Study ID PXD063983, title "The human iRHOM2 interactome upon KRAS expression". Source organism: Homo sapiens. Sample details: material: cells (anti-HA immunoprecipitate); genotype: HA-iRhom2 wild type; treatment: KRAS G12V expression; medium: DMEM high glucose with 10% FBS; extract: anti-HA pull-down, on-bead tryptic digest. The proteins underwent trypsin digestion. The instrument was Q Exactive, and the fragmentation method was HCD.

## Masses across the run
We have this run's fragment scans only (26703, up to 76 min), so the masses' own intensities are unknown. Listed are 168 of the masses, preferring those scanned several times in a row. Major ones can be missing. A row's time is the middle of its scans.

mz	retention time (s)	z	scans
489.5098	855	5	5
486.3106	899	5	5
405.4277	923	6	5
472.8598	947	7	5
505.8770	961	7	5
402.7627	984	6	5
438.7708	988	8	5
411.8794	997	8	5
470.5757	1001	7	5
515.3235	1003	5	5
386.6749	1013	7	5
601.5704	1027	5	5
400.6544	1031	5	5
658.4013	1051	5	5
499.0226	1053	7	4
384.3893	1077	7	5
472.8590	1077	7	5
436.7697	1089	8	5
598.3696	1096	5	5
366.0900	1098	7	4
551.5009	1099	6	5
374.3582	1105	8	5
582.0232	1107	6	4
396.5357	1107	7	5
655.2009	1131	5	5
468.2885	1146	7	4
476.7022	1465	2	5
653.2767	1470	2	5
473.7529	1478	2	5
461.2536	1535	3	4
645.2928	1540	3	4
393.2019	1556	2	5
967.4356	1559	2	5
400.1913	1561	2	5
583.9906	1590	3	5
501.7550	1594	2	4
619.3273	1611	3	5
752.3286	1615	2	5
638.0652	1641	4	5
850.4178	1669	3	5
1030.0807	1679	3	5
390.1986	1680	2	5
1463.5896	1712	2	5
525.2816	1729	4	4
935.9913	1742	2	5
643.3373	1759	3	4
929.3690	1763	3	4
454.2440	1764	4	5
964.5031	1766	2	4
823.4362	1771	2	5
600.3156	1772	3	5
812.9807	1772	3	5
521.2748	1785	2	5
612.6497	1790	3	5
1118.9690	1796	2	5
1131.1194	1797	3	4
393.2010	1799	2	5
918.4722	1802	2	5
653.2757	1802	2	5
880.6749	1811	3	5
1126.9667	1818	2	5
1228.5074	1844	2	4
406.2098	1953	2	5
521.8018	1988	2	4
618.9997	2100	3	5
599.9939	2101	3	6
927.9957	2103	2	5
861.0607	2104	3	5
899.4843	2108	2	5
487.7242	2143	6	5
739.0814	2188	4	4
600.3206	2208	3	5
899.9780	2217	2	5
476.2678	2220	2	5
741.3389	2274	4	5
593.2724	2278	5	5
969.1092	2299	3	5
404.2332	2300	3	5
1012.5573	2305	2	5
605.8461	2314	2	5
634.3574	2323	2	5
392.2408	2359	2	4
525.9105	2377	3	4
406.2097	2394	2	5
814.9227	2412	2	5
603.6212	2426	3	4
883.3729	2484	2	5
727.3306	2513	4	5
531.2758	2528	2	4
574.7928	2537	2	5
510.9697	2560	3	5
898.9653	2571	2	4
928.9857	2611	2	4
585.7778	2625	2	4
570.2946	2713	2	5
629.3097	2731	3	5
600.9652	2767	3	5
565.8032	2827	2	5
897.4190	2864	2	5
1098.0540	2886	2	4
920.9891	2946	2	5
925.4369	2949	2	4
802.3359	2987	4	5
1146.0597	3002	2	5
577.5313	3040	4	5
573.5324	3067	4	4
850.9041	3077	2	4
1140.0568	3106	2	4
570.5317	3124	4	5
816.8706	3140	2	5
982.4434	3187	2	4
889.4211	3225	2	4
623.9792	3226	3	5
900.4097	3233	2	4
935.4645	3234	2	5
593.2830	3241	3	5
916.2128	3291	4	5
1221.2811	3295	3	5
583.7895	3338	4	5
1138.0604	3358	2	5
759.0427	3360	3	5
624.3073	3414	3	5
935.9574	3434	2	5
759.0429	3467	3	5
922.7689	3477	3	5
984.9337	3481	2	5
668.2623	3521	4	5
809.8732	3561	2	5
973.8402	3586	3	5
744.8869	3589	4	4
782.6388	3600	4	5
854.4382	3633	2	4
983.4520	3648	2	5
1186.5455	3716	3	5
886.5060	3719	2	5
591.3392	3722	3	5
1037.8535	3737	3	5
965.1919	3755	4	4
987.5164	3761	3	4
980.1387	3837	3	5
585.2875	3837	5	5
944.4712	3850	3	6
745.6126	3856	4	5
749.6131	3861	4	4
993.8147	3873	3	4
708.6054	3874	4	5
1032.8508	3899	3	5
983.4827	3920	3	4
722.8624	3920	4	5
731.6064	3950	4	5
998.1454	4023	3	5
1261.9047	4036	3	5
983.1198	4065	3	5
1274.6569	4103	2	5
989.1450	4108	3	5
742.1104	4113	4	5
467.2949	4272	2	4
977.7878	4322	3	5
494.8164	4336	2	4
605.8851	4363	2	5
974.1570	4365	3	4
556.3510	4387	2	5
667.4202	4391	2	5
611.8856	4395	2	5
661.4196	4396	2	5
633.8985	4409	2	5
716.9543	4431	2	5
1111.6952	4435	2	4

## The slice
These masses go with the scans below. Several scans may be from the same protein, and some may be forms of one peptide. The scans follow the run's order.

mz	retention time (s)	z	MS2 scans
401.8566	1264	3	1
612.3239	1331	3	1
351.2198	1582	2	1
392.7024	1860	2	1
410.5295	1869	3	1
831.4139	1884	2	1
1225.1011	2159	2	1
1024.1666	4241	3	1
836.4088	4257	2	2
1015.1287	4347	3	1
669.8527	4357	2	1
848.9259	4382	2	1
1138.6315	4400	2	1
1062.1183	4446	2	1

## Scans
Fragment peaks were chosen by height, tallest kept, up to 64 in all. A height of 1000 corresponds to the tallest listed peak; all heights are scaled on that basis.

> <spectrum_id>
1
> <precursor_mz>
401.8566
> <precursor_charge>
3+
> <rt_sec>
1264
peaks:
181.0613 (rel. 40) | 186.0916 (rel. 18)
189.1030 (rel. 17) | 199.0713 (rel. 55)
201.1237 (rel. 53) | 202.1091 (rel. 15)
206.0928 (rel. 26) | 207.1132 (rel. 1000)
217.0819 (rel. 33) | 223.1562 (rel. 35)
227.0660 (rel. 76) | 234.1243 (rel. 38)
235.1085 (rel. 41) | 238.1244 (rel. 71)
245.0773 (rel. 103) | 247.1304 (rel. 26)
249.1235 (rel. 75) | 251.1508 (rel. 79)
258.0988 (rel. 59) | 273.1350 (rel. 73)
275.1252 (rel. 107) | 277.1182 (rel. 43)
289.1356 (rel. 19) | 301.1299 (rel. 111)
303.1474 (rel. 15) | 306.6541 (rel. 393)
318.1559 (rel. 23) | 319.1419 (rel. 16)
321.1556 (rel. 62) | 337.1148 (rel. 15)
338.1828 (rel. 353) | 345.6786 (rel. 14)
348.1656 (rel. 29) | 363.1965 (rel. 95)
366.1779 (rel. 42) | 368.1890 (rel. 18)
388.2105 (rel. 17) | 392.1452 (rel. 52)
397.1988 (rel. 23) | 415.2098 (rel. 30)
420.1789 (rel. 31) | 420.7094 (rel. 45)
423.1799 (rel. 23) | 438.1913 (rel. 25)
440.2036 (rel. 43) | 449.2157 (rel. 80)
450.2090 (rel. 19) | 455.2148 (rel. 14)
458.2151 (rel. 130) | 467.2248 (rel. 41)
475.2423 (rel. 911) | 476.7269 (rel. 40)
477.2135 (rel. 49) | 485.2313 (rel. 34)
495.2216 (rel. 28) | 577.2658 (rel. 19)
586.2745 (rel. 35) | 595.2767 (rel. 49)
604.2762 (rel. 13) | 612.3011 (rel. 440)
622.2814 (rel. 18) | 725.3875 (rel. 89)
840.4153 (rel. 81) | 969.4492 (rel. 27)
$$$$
Fragment matches: y2 338.1828, y3 475.2423, y3^2+ 238.1244, y4 612.3011, y4^2+ 306.6541, y5 725.3875, y5^2+ 363.1965, y6 840.4153, y6^2+ 420.7094, y7 969.4492, y7^2+ 485.2313, b2 235.1085, y2-17 321.1556, y3-17 458.2151, y4-17 595.2767, a2 207.1132, internal-ED-28 217.0819, internal-IH-28 223.1562, internal-ED-18 227.0660, internal-ED 245.0773, internal-HH-28 247.1304, internal-FE-28 249.1235, internal-IH 251.1508, internal-HY-28 273.1350, internal-HH 275.1252, internal-FE 277.1182, internal-HY 301.1299, internal-DIH 366.1779, internal-IHH 388.2105, internal-FED 392.1452, internal-HHY 438.1913, internal-EDIH 495.2216
Peptide candidates:
- SFEDIHHYR: 99%
Source protein: GTPase KRas (KRAS, P01116)

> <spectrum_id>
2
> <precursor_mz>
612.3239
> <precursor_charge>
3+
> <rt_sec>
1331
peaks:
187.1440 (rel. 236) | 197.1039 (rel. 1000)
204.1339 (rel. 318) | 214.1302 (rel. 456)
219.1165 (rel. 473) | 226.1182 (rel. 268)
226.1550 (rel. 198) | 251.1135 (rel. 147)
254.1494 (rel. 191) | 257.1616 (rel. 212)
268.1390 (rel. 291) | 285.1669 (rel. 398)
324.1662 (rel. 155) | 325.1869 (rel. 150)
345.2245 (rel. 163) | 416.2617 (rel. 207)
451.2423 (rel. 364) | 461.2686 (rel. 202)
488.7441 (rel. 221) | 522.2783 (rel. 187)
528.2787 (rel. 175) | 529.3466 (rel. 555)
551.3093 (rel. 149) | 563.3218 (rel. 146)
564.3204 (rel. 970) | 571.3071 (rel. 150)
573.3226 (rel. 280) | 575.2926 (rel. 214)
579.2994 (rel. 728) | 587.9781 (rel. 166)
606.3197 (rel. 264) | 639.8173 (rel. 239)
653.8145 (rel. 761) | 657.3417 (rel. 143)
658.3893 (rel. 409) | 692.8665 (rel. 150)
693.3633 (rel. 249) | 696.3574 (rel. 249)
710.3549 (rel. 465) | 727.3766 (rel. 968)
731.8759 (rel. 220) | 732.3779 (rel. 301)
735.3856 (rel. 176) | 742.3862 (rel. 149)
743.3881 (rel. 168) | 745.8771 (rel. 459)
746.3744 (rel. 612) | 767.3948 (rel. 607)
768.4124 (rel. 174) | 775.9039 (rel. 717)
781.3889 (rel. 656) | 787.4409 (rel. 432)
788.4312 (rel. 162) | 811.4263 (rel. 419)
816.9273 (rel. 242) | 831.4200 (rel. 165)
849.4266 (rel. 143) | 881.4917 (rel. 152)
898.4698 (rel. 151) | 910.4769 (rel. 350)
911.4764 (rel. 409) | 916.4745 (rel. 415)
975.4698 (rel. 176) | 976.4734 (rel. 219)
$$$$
Fragment matches: no ion series assigned
Peptide candidates: no reliable match

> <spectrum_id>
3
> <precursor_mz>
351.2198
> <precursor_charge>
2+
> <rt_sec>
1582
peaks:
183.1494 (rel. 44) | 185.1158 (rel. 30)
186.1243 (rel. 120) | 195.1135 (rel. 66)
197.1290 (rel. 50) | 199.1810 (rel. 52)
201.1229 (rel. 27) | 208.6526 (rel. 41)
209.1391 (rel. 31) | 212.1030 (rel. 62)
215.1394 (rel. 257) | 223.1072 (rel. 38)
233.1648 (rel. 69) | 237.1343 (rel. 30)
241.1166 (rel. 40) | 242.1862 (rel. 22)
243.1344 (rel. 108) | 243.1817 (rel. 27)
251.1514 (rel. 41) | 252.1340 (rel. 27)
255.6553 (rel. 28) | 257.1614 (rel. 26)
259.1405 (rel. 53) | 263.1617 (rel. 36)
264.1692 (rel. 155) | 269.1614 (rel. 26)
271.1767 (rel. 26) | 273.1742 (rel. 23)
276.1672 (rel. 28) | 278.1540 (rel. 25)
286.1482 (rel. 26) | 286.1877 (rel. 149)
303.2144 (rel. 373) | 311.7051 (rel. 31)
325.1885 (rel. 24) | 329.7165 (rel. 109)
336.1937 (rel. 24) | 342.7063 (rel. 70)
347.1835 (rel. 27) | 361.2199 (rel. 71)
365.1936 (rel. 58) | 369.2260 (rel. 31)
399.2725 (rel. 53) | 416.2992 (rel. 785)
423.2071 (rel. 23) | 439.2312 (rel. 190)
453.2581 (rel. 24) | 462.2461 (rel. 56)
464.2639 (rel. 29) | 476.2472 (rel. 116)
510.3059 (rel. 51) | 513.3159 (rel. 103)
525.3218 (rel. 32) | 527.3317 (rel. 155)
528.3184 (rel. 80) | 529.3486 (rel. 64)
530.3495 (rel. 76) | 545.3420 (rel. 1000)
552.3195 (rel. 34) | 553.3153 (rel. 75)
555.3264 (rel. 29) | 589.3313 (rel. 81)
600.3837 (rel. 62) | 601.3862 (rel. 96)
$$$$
Fragment matches: no ion series assigned
Peptide candidates: none found

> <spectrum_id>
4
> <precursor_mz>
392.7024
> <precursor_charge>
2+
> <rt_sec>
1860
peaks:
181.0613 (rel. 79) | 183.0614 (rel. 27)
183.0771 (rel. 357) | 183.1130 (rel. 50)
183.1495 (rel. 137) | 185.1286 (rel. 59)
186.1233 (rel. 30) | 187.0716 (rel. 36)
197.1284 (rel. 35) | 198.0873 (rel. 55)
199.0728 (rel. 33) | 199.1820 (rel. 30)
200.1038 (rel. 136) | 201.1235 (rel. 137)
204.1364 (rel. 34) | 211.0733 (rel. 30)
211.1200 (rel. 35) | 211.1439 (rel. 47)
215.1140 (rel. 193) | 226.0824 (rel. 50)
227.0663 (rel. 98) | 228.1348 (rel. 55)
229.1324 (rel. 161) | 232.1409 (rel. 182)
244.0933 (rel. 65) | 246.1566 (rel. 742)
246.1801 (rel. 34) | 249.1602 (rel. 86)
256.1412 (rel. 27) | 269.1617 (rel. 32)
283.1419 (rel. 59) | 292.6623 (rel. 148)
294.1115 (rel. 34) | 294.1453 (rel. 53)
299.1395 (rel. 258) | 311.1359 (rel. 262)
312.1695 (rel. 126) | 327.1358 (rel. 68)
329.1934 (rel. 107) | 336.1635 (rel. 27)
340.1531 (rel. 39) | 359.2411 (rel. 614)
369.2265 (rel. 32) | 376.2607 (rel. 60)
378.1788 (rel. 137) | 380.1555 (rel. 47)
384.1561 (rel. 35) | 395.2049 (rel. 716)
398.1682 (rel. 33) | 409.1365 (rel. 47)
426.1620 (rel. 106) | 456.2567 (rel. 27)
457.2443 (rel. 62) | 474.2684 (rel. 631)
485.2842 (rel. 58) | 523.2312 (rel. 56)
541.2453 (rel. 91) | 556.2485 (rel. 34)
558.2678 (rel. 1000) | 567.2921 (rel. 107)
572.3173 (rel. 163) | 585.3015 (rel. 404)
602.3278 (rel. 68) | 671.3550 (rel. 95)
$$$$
Fragment matches: y2 246.1566, y3 359.2411, y4 474.2684, y5 602.3278, b2 183.0771, b3 311.1359, b4 426.1620, y2-17 229.1324, y4-18 456.2567, y4-17 457.2443, y5-17 585.3015, y5-18^2+ 292.6623, b3-17 294.1115, b4-17 409.1365, a3 283.1419, a4 398.1682, internal-LA 185.1286, internal-AQ 200.1038, internal-QD 244.0933
Peptide candidates:
- [Gln->pyro-Glu]-QAQDLAR: 98%
Source protein: GTPase KRas (KRAS, P01116) (or a close relative)

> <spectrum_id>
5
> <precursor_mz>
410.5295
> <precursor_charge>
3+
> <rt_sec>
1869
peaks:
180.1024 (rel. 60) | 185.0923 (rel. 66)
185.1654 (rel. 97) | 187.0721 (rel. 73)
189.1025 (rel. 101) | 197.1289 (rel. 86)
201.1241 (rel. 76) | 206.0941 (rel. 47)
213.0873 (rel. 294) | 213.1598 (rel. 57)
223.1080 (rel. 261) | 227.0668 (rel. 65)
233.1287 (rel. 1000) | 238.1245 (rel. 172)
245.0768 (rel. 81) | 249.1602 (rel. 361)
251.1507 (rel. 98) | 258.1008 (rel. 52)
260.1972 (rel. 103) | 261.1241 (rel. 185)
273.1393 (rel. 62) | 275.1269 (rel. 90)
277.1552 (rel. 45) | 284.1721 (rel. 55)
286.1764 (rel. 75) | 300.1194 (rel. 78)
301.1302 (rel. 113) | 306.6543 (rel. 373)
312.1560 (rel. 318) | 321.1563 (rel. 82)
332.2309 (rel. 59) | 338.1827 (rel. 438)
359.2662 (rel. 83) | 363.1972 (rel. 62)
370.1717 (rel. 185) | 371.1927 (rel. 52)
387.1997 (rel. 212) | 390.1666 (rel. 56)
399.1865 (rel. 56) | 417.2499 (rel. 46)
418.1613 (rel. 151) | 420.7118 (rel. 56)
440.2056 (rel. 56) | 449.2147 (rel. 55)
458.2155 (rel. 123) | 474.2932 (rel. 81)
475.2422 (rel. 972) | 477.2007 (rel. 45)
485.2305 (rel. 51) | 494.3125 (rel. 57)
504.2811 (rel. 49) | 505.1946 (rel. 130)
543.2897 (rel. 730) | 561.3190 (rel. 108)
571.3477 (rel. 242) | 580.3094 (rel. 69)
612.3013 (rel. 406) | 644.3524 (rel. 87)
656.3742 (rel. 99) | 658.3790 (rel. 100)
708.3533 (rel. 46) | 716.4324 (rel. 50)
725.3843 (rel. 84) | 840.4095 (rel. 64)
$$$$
Against scan 1, this peptide measures about 26.02 Da heavier. Shared peaks include that scan's y3^2+, y4, y4^2+, y5, y5^2+, y6, y6^2+ and y7^2+. Shifted by that mass: that scan's b2 to 261.1241.
Fragment matches: y2 338.1827, y3 475.2422, y3^2+ 238.1245, y4 612.3013, y4^2+ 306.6543, y5 725.3843, y5^2+ 363.1972, y6 840.4095, y6^2+ 420.7118, y7^2+ 485.2305, b2 261.1241, b3 390.1666, b4 505.1946, y2-17 321.1563, y3-17 458.2155, y5-17 708.3533, a2 233.1287, a4 477.2007, internal-ED-18 227.0668, internal-ED 245.0768, internal-IH 251.1507, internal-HH 275.1269, internal-HY 301.1302
Peptide candidates:
- [Delta:H(2)C(2)]-SFEDIHHYR: 85%
- another sequence or form: 15%
Source protein: GTPase KRas (KRAS, P01116)

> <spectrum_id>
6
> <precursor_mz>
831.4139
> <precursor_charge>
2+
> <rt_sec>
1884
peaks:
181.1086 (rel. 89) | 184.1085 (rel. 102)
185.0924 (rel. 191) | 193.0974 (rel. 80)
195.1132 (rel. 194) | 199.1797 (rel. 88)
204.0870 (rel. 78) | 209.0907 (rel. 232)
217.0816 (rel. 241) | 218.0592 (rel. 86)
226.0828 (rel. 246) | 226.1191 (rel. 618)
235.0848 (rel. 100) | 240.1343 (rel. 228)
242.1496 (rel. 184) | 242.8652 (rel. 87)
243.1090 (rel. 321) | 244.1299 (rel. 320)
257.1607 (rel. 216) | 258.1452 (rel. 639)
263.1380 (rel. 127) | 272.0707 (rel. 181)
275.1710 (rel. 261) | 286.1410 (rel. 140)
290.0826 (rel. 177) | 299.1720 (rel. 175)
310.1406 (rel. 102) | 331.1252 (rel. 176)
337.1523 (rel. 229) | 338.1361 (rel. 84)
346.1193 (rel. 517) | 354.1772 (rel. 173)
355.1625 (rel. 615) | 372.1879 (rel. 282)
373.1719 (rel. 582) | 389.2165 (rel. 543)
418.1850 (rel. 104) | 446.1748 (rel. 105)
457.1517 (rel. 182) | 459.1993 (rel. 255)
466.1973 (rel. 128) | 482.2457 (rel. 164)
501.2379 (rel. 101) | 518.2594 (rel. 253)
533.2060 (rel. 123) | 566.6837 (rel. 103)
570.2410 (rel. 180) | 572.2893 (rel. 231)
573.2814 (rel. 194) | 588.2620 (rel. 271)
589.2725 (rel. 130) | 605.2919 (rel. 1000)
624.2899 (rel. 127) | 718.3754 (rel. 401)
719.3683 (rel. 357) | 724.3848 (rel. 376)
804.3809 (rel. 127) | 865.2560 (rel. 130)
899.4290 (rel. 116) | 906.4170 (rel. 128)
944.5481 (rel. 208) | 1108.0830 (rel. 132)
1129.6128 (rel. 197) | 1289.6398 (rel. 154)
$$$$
Fragment matches: y2 275.1710, y3 389.2165, y4 518.2594, y5 605.2919, y6 718.3754, y8 944.5481, y10 1129.6128, y11 1289.6398, b2 244.1299, b3 373.1719, b4 533.2060, y2-18 257.1607, y2-17 258.1452, y3-17 372.1879, y4-17 501.2379, y5-17 588.2620, b2-18 226.1191, b3-18 355.1625, internal-SE 217.0816, internal-C[Carbamidomethyl]G 218.0592, internal-QL 242.1496, internal-NQ 243.1090, internal-EC[Carbamidomethyl]-18 272.0707, internal-EC[Carbamidomethyl] 290.0826, internal-GQL 299.1720, internal-SEN 331.1252, internal-C[Carbamidomethyl]GQ 346.1193
Peptide candidates:
- DKEC[Carbamidomethyl]GQLLISENQK: 99%
Source protein: PHD finger protein 6 (PHF6, Q8IWS0)

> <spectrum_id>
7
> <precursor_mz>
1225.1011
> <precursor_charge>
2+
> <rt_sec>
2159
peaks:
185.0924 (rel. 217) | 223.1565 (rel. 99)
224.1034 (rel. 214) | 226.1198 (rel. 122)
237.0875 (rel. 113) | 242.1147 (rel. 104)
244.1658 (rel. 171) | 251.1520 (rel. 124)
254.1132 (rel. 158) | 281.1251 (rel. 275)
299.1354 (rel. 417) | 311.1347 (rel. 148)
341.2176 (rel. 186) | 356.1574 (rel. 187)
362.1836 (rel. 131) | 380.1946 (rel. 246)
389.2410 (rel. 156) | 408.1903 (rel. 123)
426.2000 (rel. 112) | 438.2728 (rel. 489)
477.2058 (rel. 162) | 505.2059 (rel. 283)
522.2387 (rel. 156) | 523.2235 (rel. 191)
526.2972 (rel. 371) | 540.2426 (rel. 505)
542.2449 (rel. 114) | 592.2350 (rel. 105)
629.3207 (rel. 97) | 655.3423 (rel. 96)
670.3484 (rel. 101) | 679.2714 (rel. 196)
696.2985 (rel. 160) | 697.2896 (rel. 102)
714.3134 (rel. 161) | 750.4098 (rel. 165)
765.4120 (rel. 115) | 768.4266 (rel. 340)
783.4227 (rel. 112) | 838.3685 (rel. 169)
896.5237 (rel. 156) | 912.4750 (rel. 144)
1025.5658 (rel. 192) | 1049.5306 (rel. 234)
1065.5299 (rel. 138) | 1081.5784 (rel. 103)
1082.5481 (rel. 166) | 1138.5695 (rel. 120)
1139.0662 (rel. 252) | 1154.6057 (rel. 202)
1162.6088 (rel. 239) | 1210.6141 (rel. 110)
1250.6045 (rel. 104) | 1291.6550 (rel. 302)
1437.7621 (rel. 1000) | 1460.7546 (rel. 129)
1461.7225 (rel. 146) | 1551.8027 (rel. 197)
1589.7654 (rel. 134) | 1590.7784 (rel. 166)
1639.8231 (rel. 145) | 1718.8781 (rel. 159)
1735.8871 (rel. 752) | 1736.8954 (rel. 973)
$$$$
Fragment matches: y3 389.2410, y4 526.2972, y5 655.3423, y6 768.4266, y7 896.5237, y8 1025.5658, y9 1154.6057, y12 1437.7621, y13 1551.8027, y15 1735.8871, b8 714.3134, y6-18 750.4098, y15-17 1718.8781, b3-18 254.1132, b8-18 696.2985, internal-PSG-18 224.1034, internal-PSG 242.1147, internal-PSN-18 281.1251, internal-PSN 299.1354, internal-GPSN 356.1574, internal-LEH-18 362.1836, internal-LEH 380.1946, internal-PSGPS 426.2000, internal-PSGPSN 540.2426, internal-PSVEE 542.2449, y15 iso1 1736.8954
Peptide candidates:
- SSPSGPSNPSNPSVEEKLEHLEK: 90%
Source protein: BRI3-binding protein (BRI3BP, Q8WY22)

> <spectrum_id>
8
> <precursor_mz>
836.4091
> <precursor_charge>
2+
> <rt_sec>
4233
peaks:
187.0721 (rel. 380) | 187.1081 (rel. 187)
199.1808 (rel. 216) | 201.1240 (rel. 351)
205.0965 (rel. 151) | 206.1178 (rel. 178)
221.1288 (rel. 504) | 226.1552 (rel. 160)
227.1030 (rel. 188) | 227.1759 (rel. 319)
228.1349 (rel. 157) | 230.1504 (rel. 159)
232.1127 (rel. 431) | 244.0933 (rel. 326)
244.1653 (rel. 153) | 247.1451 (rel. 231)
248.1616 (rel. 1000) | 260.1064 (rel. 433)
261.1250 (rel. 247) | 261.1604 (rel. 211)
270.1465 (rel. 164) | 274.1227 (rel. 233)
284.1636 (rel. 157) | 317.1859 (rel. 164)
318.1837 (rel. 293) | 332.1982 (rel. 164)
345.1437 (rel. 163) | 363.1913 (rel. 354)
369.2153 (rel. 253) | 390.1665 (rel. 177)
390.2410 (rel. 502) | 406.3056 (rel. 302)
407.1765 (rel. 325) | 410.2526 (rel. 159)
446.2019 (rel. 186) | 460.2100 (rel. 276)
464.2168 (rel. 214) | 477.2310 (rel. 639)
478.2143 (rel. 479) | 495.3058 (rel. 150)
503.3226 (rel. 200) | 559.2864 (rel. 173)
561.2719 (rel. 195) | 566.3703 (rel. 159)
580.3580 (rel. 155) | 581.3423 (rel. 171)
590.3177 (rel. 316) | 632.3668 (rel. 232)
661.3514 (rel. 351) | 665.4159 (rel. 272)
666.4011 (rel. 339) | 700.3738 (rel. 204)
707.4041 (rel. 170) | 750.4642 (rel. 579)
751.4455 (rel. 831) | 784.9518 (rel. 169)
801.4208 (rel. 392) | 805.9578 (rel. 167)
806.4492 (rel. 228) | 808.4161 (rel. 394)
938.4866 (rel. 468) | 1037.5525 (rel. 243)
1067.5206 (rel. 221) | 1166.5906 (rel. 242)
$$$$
Fragment matches: y2 248.1616, y3 363.1913, y4 477.2310, y5 590.3177, y6 661.3514, y7 808.4161, y9 1067.5206, b4 345.1437, y2-18 230.1504, y4-17 460.2100, internal-GEG 244.0933, internal-GFL 318.1837, internal-FAI 332.1982, internal-C[Carbamidomethyl]VF 407.1765, internal-GFLC[Carbamidomethyl] 478.2143
Peptide candidates:
- TGEGFLC[Carbamidomethyl]VFAINN[Deamidated]TK: 98%
Source protein: GTPase KRas (KRAS, P01116) (or a close relative)

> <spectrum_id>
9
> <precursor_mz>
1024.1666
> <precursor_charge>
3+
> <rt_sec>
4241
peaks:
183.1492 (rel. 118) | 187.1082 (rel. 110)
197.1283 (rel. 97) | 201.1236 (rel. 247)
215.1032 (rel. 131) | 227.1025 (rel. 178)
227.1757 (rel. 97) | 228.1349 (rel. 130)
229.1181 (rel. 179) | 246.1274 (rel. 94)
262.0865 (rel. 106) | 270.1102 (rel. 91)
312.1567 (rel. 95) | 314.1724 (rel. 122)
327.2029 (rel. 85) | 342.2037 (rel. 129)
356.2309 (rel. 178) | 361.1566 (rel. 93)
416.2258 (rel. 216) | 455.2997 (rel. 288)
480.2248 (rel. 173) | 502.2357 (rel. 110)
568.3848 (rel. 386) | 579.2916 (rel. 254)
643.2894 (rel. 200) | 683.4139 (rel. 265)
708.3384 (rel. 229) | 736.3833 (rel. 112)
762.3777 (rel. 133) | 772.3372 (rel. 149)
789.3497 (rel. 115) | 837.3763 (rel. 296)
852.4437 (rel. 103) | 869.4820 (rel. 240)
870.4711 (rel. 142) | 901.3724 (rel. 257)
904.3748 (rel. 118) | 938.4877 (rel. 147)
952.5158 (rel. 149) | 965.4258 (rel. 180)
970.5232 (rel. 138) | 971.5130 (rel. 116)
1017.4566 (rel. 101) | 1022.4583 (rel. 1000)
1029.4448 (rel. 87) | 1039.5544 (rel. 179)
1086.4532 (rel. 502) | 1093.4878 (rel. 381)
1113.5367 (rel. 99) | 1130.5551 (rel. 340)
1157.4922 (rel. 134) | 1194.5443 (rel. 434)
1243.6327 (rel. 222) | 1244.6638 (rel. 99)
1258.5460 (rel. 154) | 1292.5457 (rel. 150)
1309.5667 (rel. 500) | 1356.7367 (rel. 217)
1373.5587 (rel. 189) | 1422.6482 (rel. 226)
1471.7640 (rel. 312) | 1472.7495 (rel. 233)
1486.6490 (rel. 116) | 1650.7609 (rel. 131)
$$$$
Fragment matches: y4 480.2248, y5 643.2894, y6 772.3372, y7 901.3724, y8 1029.4448, y9 1086.4532, y10 1157.4922, y11 1258.5460, y12 1373.5587, y13 1486.6490, y21^2+ 1194.5443, b3 356.2309, b4 455.2997, b5 568.3848, b6 683.4139, b6^2+ 342.2037, b8 869.4820, b9 970.5232, b10 1130.5551, b11 1243.6327, b12 1356.7367, b13 1471.7640, b13^2+ 736.3833, y4-64 416.2258, y5-64 579.2916, y6-64 708.3384, y7-64 837.3763, y9-64 1022.4583, y12-64 1309.5667, y13-64 1422.6482, y15-64 1650.7609, b8-17 852.4437, b9-18 952.5158, b10-17 1113.5367, internal-ID-28 201.1236, internal-LL 227.1757, internal-QV 228.1349, internal-ID 229.1181, internal-TC[Carbamidomethyl] 262.0865, internal-QVV 327.2029, internal-C[Carbamidomethyl]LLD 502.2357
Peptide candidates:
- KQVVIDGETC[Carbamidomethyl]LLDILDTAGQEEYSAM[Oxidation]R: 99%
Source protein: GTPase KRas (KRAS, P01116) (or a close relative)

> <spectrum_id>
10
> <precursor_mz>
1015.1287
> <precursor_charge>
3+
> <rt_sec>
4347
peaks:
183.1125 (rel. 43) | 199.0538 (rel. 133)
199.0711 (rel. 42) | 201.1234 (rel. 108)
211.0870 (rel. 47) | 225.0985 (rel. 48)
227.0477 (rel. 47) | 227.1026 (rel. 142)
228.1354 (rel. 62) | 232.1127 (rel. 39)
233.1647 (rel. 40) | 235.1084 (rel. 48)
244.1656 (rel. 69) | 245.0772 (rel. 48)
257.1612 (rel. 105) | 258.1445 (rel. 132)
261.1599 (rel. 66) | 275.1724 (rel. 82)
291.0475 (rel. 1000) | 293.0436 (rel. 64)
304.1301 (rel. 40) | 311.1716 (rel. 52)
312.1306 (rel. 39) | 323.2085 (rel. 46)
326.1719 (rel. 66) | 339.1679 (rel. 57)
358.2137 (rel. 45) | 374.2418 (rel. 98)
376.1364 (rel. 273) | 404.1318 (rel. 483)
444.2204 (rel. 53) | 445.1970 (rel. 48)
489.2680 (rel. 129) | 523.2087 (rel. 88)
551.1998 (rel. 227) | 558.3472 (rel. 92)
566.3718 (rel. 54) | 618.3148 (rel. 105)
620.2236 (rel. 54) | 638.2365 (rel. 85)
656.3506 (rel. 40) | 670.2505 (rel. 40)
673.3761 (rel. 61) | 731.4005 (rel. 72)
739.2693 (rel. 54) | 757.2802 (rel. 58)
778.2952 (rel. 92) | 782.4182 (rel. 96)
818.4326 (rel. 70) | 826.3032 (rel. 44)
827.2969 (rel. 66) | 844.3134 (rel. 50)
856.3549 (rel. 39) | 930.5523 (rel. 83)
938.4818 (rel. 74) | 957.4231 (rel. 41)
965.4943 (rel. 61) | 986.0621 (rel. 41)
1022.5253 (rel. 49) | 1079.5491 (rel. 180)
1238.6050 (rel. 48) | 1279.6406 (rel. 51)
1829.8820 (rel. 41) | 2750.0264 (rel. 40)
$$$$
Fragment matches: y2 275.1724, y3 374.2418, y4 489.2680, y5 618.3148, y6 731.4005, y7 818.4326, y8 965.4943, y9 1022.5253, y10 1079.5491, y12 1279.6406, b2 291.0475, b3 404.1318, b4 551.1998, b5 638.2365, y2-18 257.1612, y2-17 258.1445, b2-64 227.0477, b5-18 620.2236, b7-18 778.2952, a3 376.1364, a4 523.2087, internal-SL-18 183.1125, internal-SL 201.1234, internal-SH 225.0985, internal-VQ 228.1354, internal-LF-28 233.1647, internal-FS 235.1084, internal-ED 245.0772, internal-LF 261.1599, internal-SSH 312.1306, internal-SIED 445.1970
Peptide candidates:
- C[Pyro-carbamidomethyl]M[Oxidation]LFSSALVSSHSDNESLGGFSIEDVQK: 90%
Source protein: PHD finger protein 6 (PHF6, Q8IWS0)

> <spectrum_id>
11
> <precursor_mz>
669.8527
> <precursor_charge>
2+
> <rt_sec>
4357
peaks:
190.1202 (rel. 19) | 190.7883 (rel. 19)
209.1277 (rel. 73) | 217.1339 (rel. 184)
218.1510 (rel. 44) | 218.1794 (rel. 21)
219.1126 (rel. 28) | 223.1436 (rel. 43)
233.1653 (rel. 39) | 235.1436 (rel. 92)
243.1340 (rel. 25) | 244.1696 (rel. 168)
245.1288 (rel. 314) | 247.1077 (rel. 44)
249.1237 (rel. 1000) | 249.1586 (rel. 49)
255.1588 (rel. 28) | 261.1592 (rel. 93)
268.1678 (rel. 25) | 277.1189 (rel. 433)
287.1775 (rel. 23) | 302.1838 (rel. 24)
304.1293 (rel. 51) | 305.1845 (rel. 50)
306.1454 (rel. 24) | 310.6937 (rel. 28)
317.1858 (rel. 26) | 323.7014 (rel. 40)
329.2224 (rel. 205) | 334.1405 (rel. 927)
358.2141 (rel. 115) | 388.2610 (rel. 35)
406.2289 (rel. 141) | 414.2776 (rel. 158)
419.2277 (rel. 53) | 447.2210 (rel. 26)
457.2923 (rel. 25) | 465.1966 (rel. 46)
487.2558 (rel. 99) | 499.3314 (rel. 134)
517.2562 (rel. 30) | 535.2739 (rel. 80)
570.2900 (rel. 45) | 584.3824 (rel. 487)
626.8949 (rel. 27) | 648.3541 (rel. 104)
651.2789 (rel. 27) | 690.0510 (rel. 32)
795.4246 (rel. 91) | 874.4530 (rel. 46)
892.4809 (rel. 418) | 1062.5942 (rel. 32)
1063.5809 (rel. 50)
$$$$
Fragment matches: y2 218.1510, y3 305.1845, y4 406.2289, y5 535.2739, y6 648.3541, y7 795.4246, y8 892.4809, y10 1062.5942, b2 277.1189, b3 334.1405, b4 447.2210, y5-18 517.2562, a2 249.1237, a3 306.1454, a4 419.2277, internal-PF-28 217.1339, internal-FI-28 233.1653, internal-IE 243.1340, internal-PF 245.1288, internal-FI 261.1592, internal-GIP 268.1678, internal-IPF 358.2141, internal-PFIE 487.2558
Peptide candidates:
- [Delta:H(2)C(2)]-SYGIPFIETSAK: 85%
- another sequence or form: 15%
Source protein: GTPase KRas (KRAS, P01116) (or a close relative)

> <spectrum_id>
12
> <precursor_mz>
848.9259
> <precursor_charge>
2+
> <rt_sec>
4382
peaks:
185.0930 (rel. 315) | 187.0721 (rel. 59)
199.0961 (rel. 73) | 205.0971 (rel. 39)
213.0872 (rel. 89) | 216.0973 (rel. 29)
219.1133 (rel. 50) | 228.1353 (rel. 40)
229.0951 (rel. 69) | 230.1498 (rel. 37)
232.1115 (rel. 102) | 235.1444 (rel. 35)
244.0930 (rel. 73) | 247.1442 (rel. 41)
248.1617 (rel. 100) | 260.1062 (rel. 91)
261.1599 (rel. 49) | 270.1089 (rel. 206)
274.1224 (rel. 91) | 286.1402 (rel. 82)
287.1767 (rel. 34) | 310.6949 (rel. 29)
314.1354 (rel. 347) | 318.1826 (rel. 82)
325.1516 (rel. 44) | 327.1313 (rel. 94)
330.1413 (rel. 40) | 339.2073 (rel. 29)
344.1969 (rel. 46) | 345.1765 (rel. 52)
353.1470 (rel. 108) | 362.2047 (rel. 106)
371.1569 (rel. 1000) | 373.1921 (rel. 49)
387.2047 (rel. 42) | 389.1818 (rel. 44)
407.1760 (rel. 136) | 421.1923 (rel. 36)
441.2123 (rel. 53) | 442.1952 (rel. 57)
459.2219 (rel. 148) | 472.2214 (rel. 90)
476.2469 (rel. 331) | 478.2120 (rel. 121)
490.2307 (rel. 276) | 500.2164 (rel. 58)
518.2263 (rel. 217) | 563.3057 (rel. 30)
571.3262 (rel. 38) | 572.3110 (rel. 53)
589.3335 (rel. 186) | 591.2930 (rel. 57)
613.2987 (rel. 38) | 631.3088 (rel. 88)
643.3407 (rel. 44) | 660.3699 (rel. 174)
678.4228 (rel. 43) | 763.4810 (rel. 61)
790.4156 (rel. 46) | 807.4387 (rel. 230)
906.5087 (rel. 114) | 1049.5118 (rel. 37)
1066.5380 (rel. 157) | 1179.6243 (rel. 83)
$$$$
Fragment matches: y2 248.1617, y3 362.2047, y4 476.2469, y5 589.3335, y6 660.3699, y7 807.4387, y8 906.5087, y9 1066.5380, y10 1179.6243, b2 185.0930, b3 314.1354, b4 371.1569, b5 518.2263, b6 631.3088, y2-18 230.1498, y3-18 344.1969, y3-17 345.1765, y4-17 459.2219, y5-18 571.3262, y5-17 572.3110, y6-17 643.3407, y7-17 790.4156, y9-17 1049.5118, b4-18 353.1470, b5-18 500.2164, b6-18 613.2987, a3 286.1402, a5 490.2307, internal-GE 187.0721, internal-GF 205.0971, internal-NT 216.0973, internal-FA 219.1133, internal-IN 228.1353, internal-NN 229.0951, internal-C[Carbamidomethyl]V-28 232.1115, internal-GEG 244.0930, internal-VF 247.1442, internal-C[Carbamidomethyl]V 260.1062, internal-FL 261.1599, internal-LC[Carbamidomethyl] 274.1224, internal-GFL 318.1826, internal-NNT 330.1413, internal-LC[Carbamidomethyl]V 373.1921, internal-C[Carbamidomethyl]VF 407.1760, internal-FLC[Carbamidomethyl] 421.1923, internal-GFLC[Carbamidomethyl] 478.2120
Peptide candidates:
- [Delta:H(2)C(2)]-TGEGFLC[Carbamidomethyl]VFAINNTK: 85%
- another sequence or form: 15%
Source protein: GTPase KRas (KRAS, P01116) (or a close relative)

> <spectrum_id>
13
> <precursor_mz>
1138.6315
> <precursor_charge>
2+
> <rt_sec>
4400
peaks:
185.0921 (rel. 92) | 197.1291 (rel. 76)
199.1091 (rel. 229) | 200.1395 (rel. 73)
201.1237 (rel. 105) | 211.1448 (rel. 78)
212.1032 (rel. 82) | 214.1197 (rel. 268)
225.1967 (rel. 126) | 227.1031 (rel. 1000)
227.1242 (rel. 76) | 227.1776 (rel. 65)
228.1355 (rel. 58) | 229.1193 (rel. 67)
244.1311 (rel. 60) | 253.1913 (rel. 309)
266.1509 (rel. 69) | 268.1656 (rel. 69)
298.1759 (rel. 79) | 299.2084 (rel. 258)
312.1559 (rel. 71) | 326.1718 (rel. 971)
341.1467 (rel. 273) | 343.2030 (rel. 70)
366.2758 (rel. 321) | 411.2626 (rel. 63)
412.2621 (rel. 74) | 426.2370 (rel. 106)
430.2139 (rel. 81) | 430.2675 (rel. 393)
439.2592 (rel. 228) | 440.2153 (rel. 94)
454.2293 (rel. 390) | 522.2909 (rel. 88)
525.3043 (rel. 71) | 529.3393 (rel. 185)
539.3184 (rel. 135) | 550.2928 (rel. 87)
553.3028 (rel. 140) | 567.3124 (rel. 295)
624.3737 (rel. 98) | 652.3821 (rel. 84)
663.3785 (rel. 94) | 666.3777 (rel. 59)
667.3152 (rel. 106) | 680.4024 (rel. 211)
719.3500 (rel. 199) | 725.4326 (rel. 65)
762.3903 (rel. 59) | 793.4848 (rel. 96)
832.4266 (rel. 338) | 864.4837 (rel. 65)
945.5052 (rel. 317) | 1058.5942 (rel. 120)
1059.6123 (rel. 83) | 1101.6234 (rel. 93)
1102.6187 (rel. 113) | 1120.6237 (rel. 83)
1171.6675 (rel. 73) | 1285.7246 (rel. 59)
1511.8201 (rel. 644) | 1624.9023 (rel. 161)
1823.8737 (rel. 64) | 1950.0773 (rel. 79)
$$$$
Fragment matches: y4 430.2675, y7 832.4266, y8 945.5052, y9 1058.5942, y11 1285.7246, y13 1511.8201, y14 1624.9023, y17 1950.0773, b3 214.1197, b6 553.3028, a6 525.3043, internal-GGI 228.1355, internal-GIP 268.1656, internal-PEV 326.1718, internal-PEN 341.1467, internal-IPEV 439.2592, internal-LPEN 454.2293, internal-PENLI 567.3124, internal-PENLII 680.4024
Peptide candidates:
- VGGIPEVLPENLIILC[Carbamidomethyl]EPSVK: 99%
Source protein: Phosphatidylinositol N-acetylglucosaminyltransferase subunit A (PIGA, P37287)

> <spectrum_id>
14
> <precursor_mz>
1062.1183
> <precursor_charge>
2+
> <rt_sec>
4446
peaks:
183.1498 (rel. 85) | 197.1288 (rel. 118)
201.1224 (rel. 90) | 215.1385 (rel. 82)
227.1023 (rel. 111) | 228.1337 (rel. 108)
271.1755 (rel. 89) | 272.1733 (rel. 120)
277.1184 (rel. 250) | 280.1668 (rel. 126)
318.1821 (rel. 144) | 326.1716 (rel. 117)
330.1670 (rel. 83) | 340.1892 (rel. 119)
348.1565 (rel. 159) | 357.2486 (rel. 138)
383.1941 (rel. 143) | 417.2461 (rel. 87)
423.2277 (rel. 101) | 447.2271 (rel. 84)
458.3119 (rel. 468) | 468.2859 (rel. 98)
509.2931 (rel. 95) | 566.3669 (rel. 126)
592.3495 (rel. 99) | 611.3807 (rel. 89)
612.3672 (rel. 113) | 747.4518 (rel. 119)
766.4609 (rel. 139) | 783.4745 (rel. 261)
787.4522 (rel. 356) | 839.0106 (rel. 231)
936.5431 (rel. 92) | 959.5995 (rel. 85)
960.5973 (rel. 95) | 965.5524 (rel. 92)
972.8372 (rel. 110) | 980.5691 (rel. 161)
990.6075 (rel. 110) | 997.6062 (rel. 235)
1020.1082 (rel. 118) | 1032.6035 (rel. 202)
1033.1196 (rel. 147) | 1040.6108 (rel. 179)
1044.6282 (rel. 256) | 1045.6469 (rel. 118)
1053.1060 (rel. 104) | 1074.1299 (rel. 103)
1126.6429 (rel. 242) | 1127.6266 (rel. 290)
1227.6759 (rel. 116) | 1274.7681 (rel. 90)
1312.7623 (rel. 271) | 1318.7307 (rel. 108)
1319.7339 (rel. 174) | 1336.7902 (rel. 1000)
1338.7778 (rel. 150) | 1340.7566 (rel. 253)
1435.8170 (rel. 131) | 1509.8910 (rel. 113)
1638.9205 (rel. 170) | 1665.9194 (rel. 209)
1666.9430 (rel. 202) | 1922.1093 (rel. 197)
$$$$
Fragment matches: y4 458.3119, y7 783.4745, y9 997.6062, y12 1336.7902, y15^2+ 839.0106, b3 318.1821, b4 447.2271, b7 787.4522, b10 1126.6429, b11 1227.6759, b12 1340.7566, b15 1665.9194, y2-17 271.1755, y7-17 766.4609, b9-17 980.5691, a12 1312.7623, p-18^2+ 1053.1060, internal-PV 197.1288, internal-TL 215.1385, internal-FE 277.1184, internal-PVE 326.1716, internal-PLE 340.1892, internal-FEA 348.1565, internal-PVEG 383.1941
Peptide candidates:
- GIFEALRPLETLPVEGLIR: 90%
Source protein: Cytoplasmic dynein 1 heavy chain 1 (DYNC1H1, Q14204)

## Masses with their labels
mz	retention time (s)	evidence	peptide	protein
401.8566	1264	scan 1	SFEDIHHYR	KRAS
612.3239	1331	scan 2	unassigned	-
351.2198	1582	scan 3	unassigned	-
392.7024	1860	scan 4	[Gln->pyro-Glu]-QAQDLAR	KRAS (or a close relative)
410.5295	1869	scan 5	[Delta:H(2)C(2)]-SFEDIHHYR	KRAS
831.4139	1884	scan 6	DKEC[Carbamidomethyl]GQLLISENQK	PHF6
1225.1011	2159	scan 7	SSPSGPSNPSNPSVEEKLEHLEK	BRI3BP
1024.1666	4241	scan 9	KQVVIDGETC[Carbamidomethyl]LLDILDTAGQEEYSAM[Oxidation]R	KRAS (or a close relative)
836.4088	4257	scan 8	TGEGFLC[Carbamidomethyl]VFAINN[Deamidated]TK	KRAS (or a close relative)
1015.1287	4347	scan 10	C[Pyro-carbamidomethyl]M[Oxidation]LFSSALVSSHSDNESLGGFSIEDVQK	PHF6
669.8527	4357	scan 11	[Delta:H(2)C(2)]-SYGIPFIETSAK	KRAS (or a close relative)
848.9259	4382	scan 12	[Delta:H(2)C(2)]-TGEGFLC[Carbamidomethyl]VFAINNTK	KRAS (or a close relative)
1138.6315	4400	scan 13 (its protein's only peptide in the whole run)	VGGIPEVLPENLIILC[Carbamidomethyl]EPSVK	PIGA (rests on one peptide)
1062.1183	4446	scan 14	GIFEALRPLETLPVEGLIR	DYNC1H1

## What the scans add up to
- Scans 1, 4, 5, 8, 9, 11 and 12: 5 peptides of GTPase KRas (KRAS, P01116). These scans cover residues 42-68, 74-97 and 129-147 of its 189 residues. 4 of the peptides could also come from a close relative.
- Scans 6 and 10: 2 peptides of PHD finger protein 6 (PHF6, Q8IWS0). These scans cover residues 25-38 and 45-72 of its 365 residues.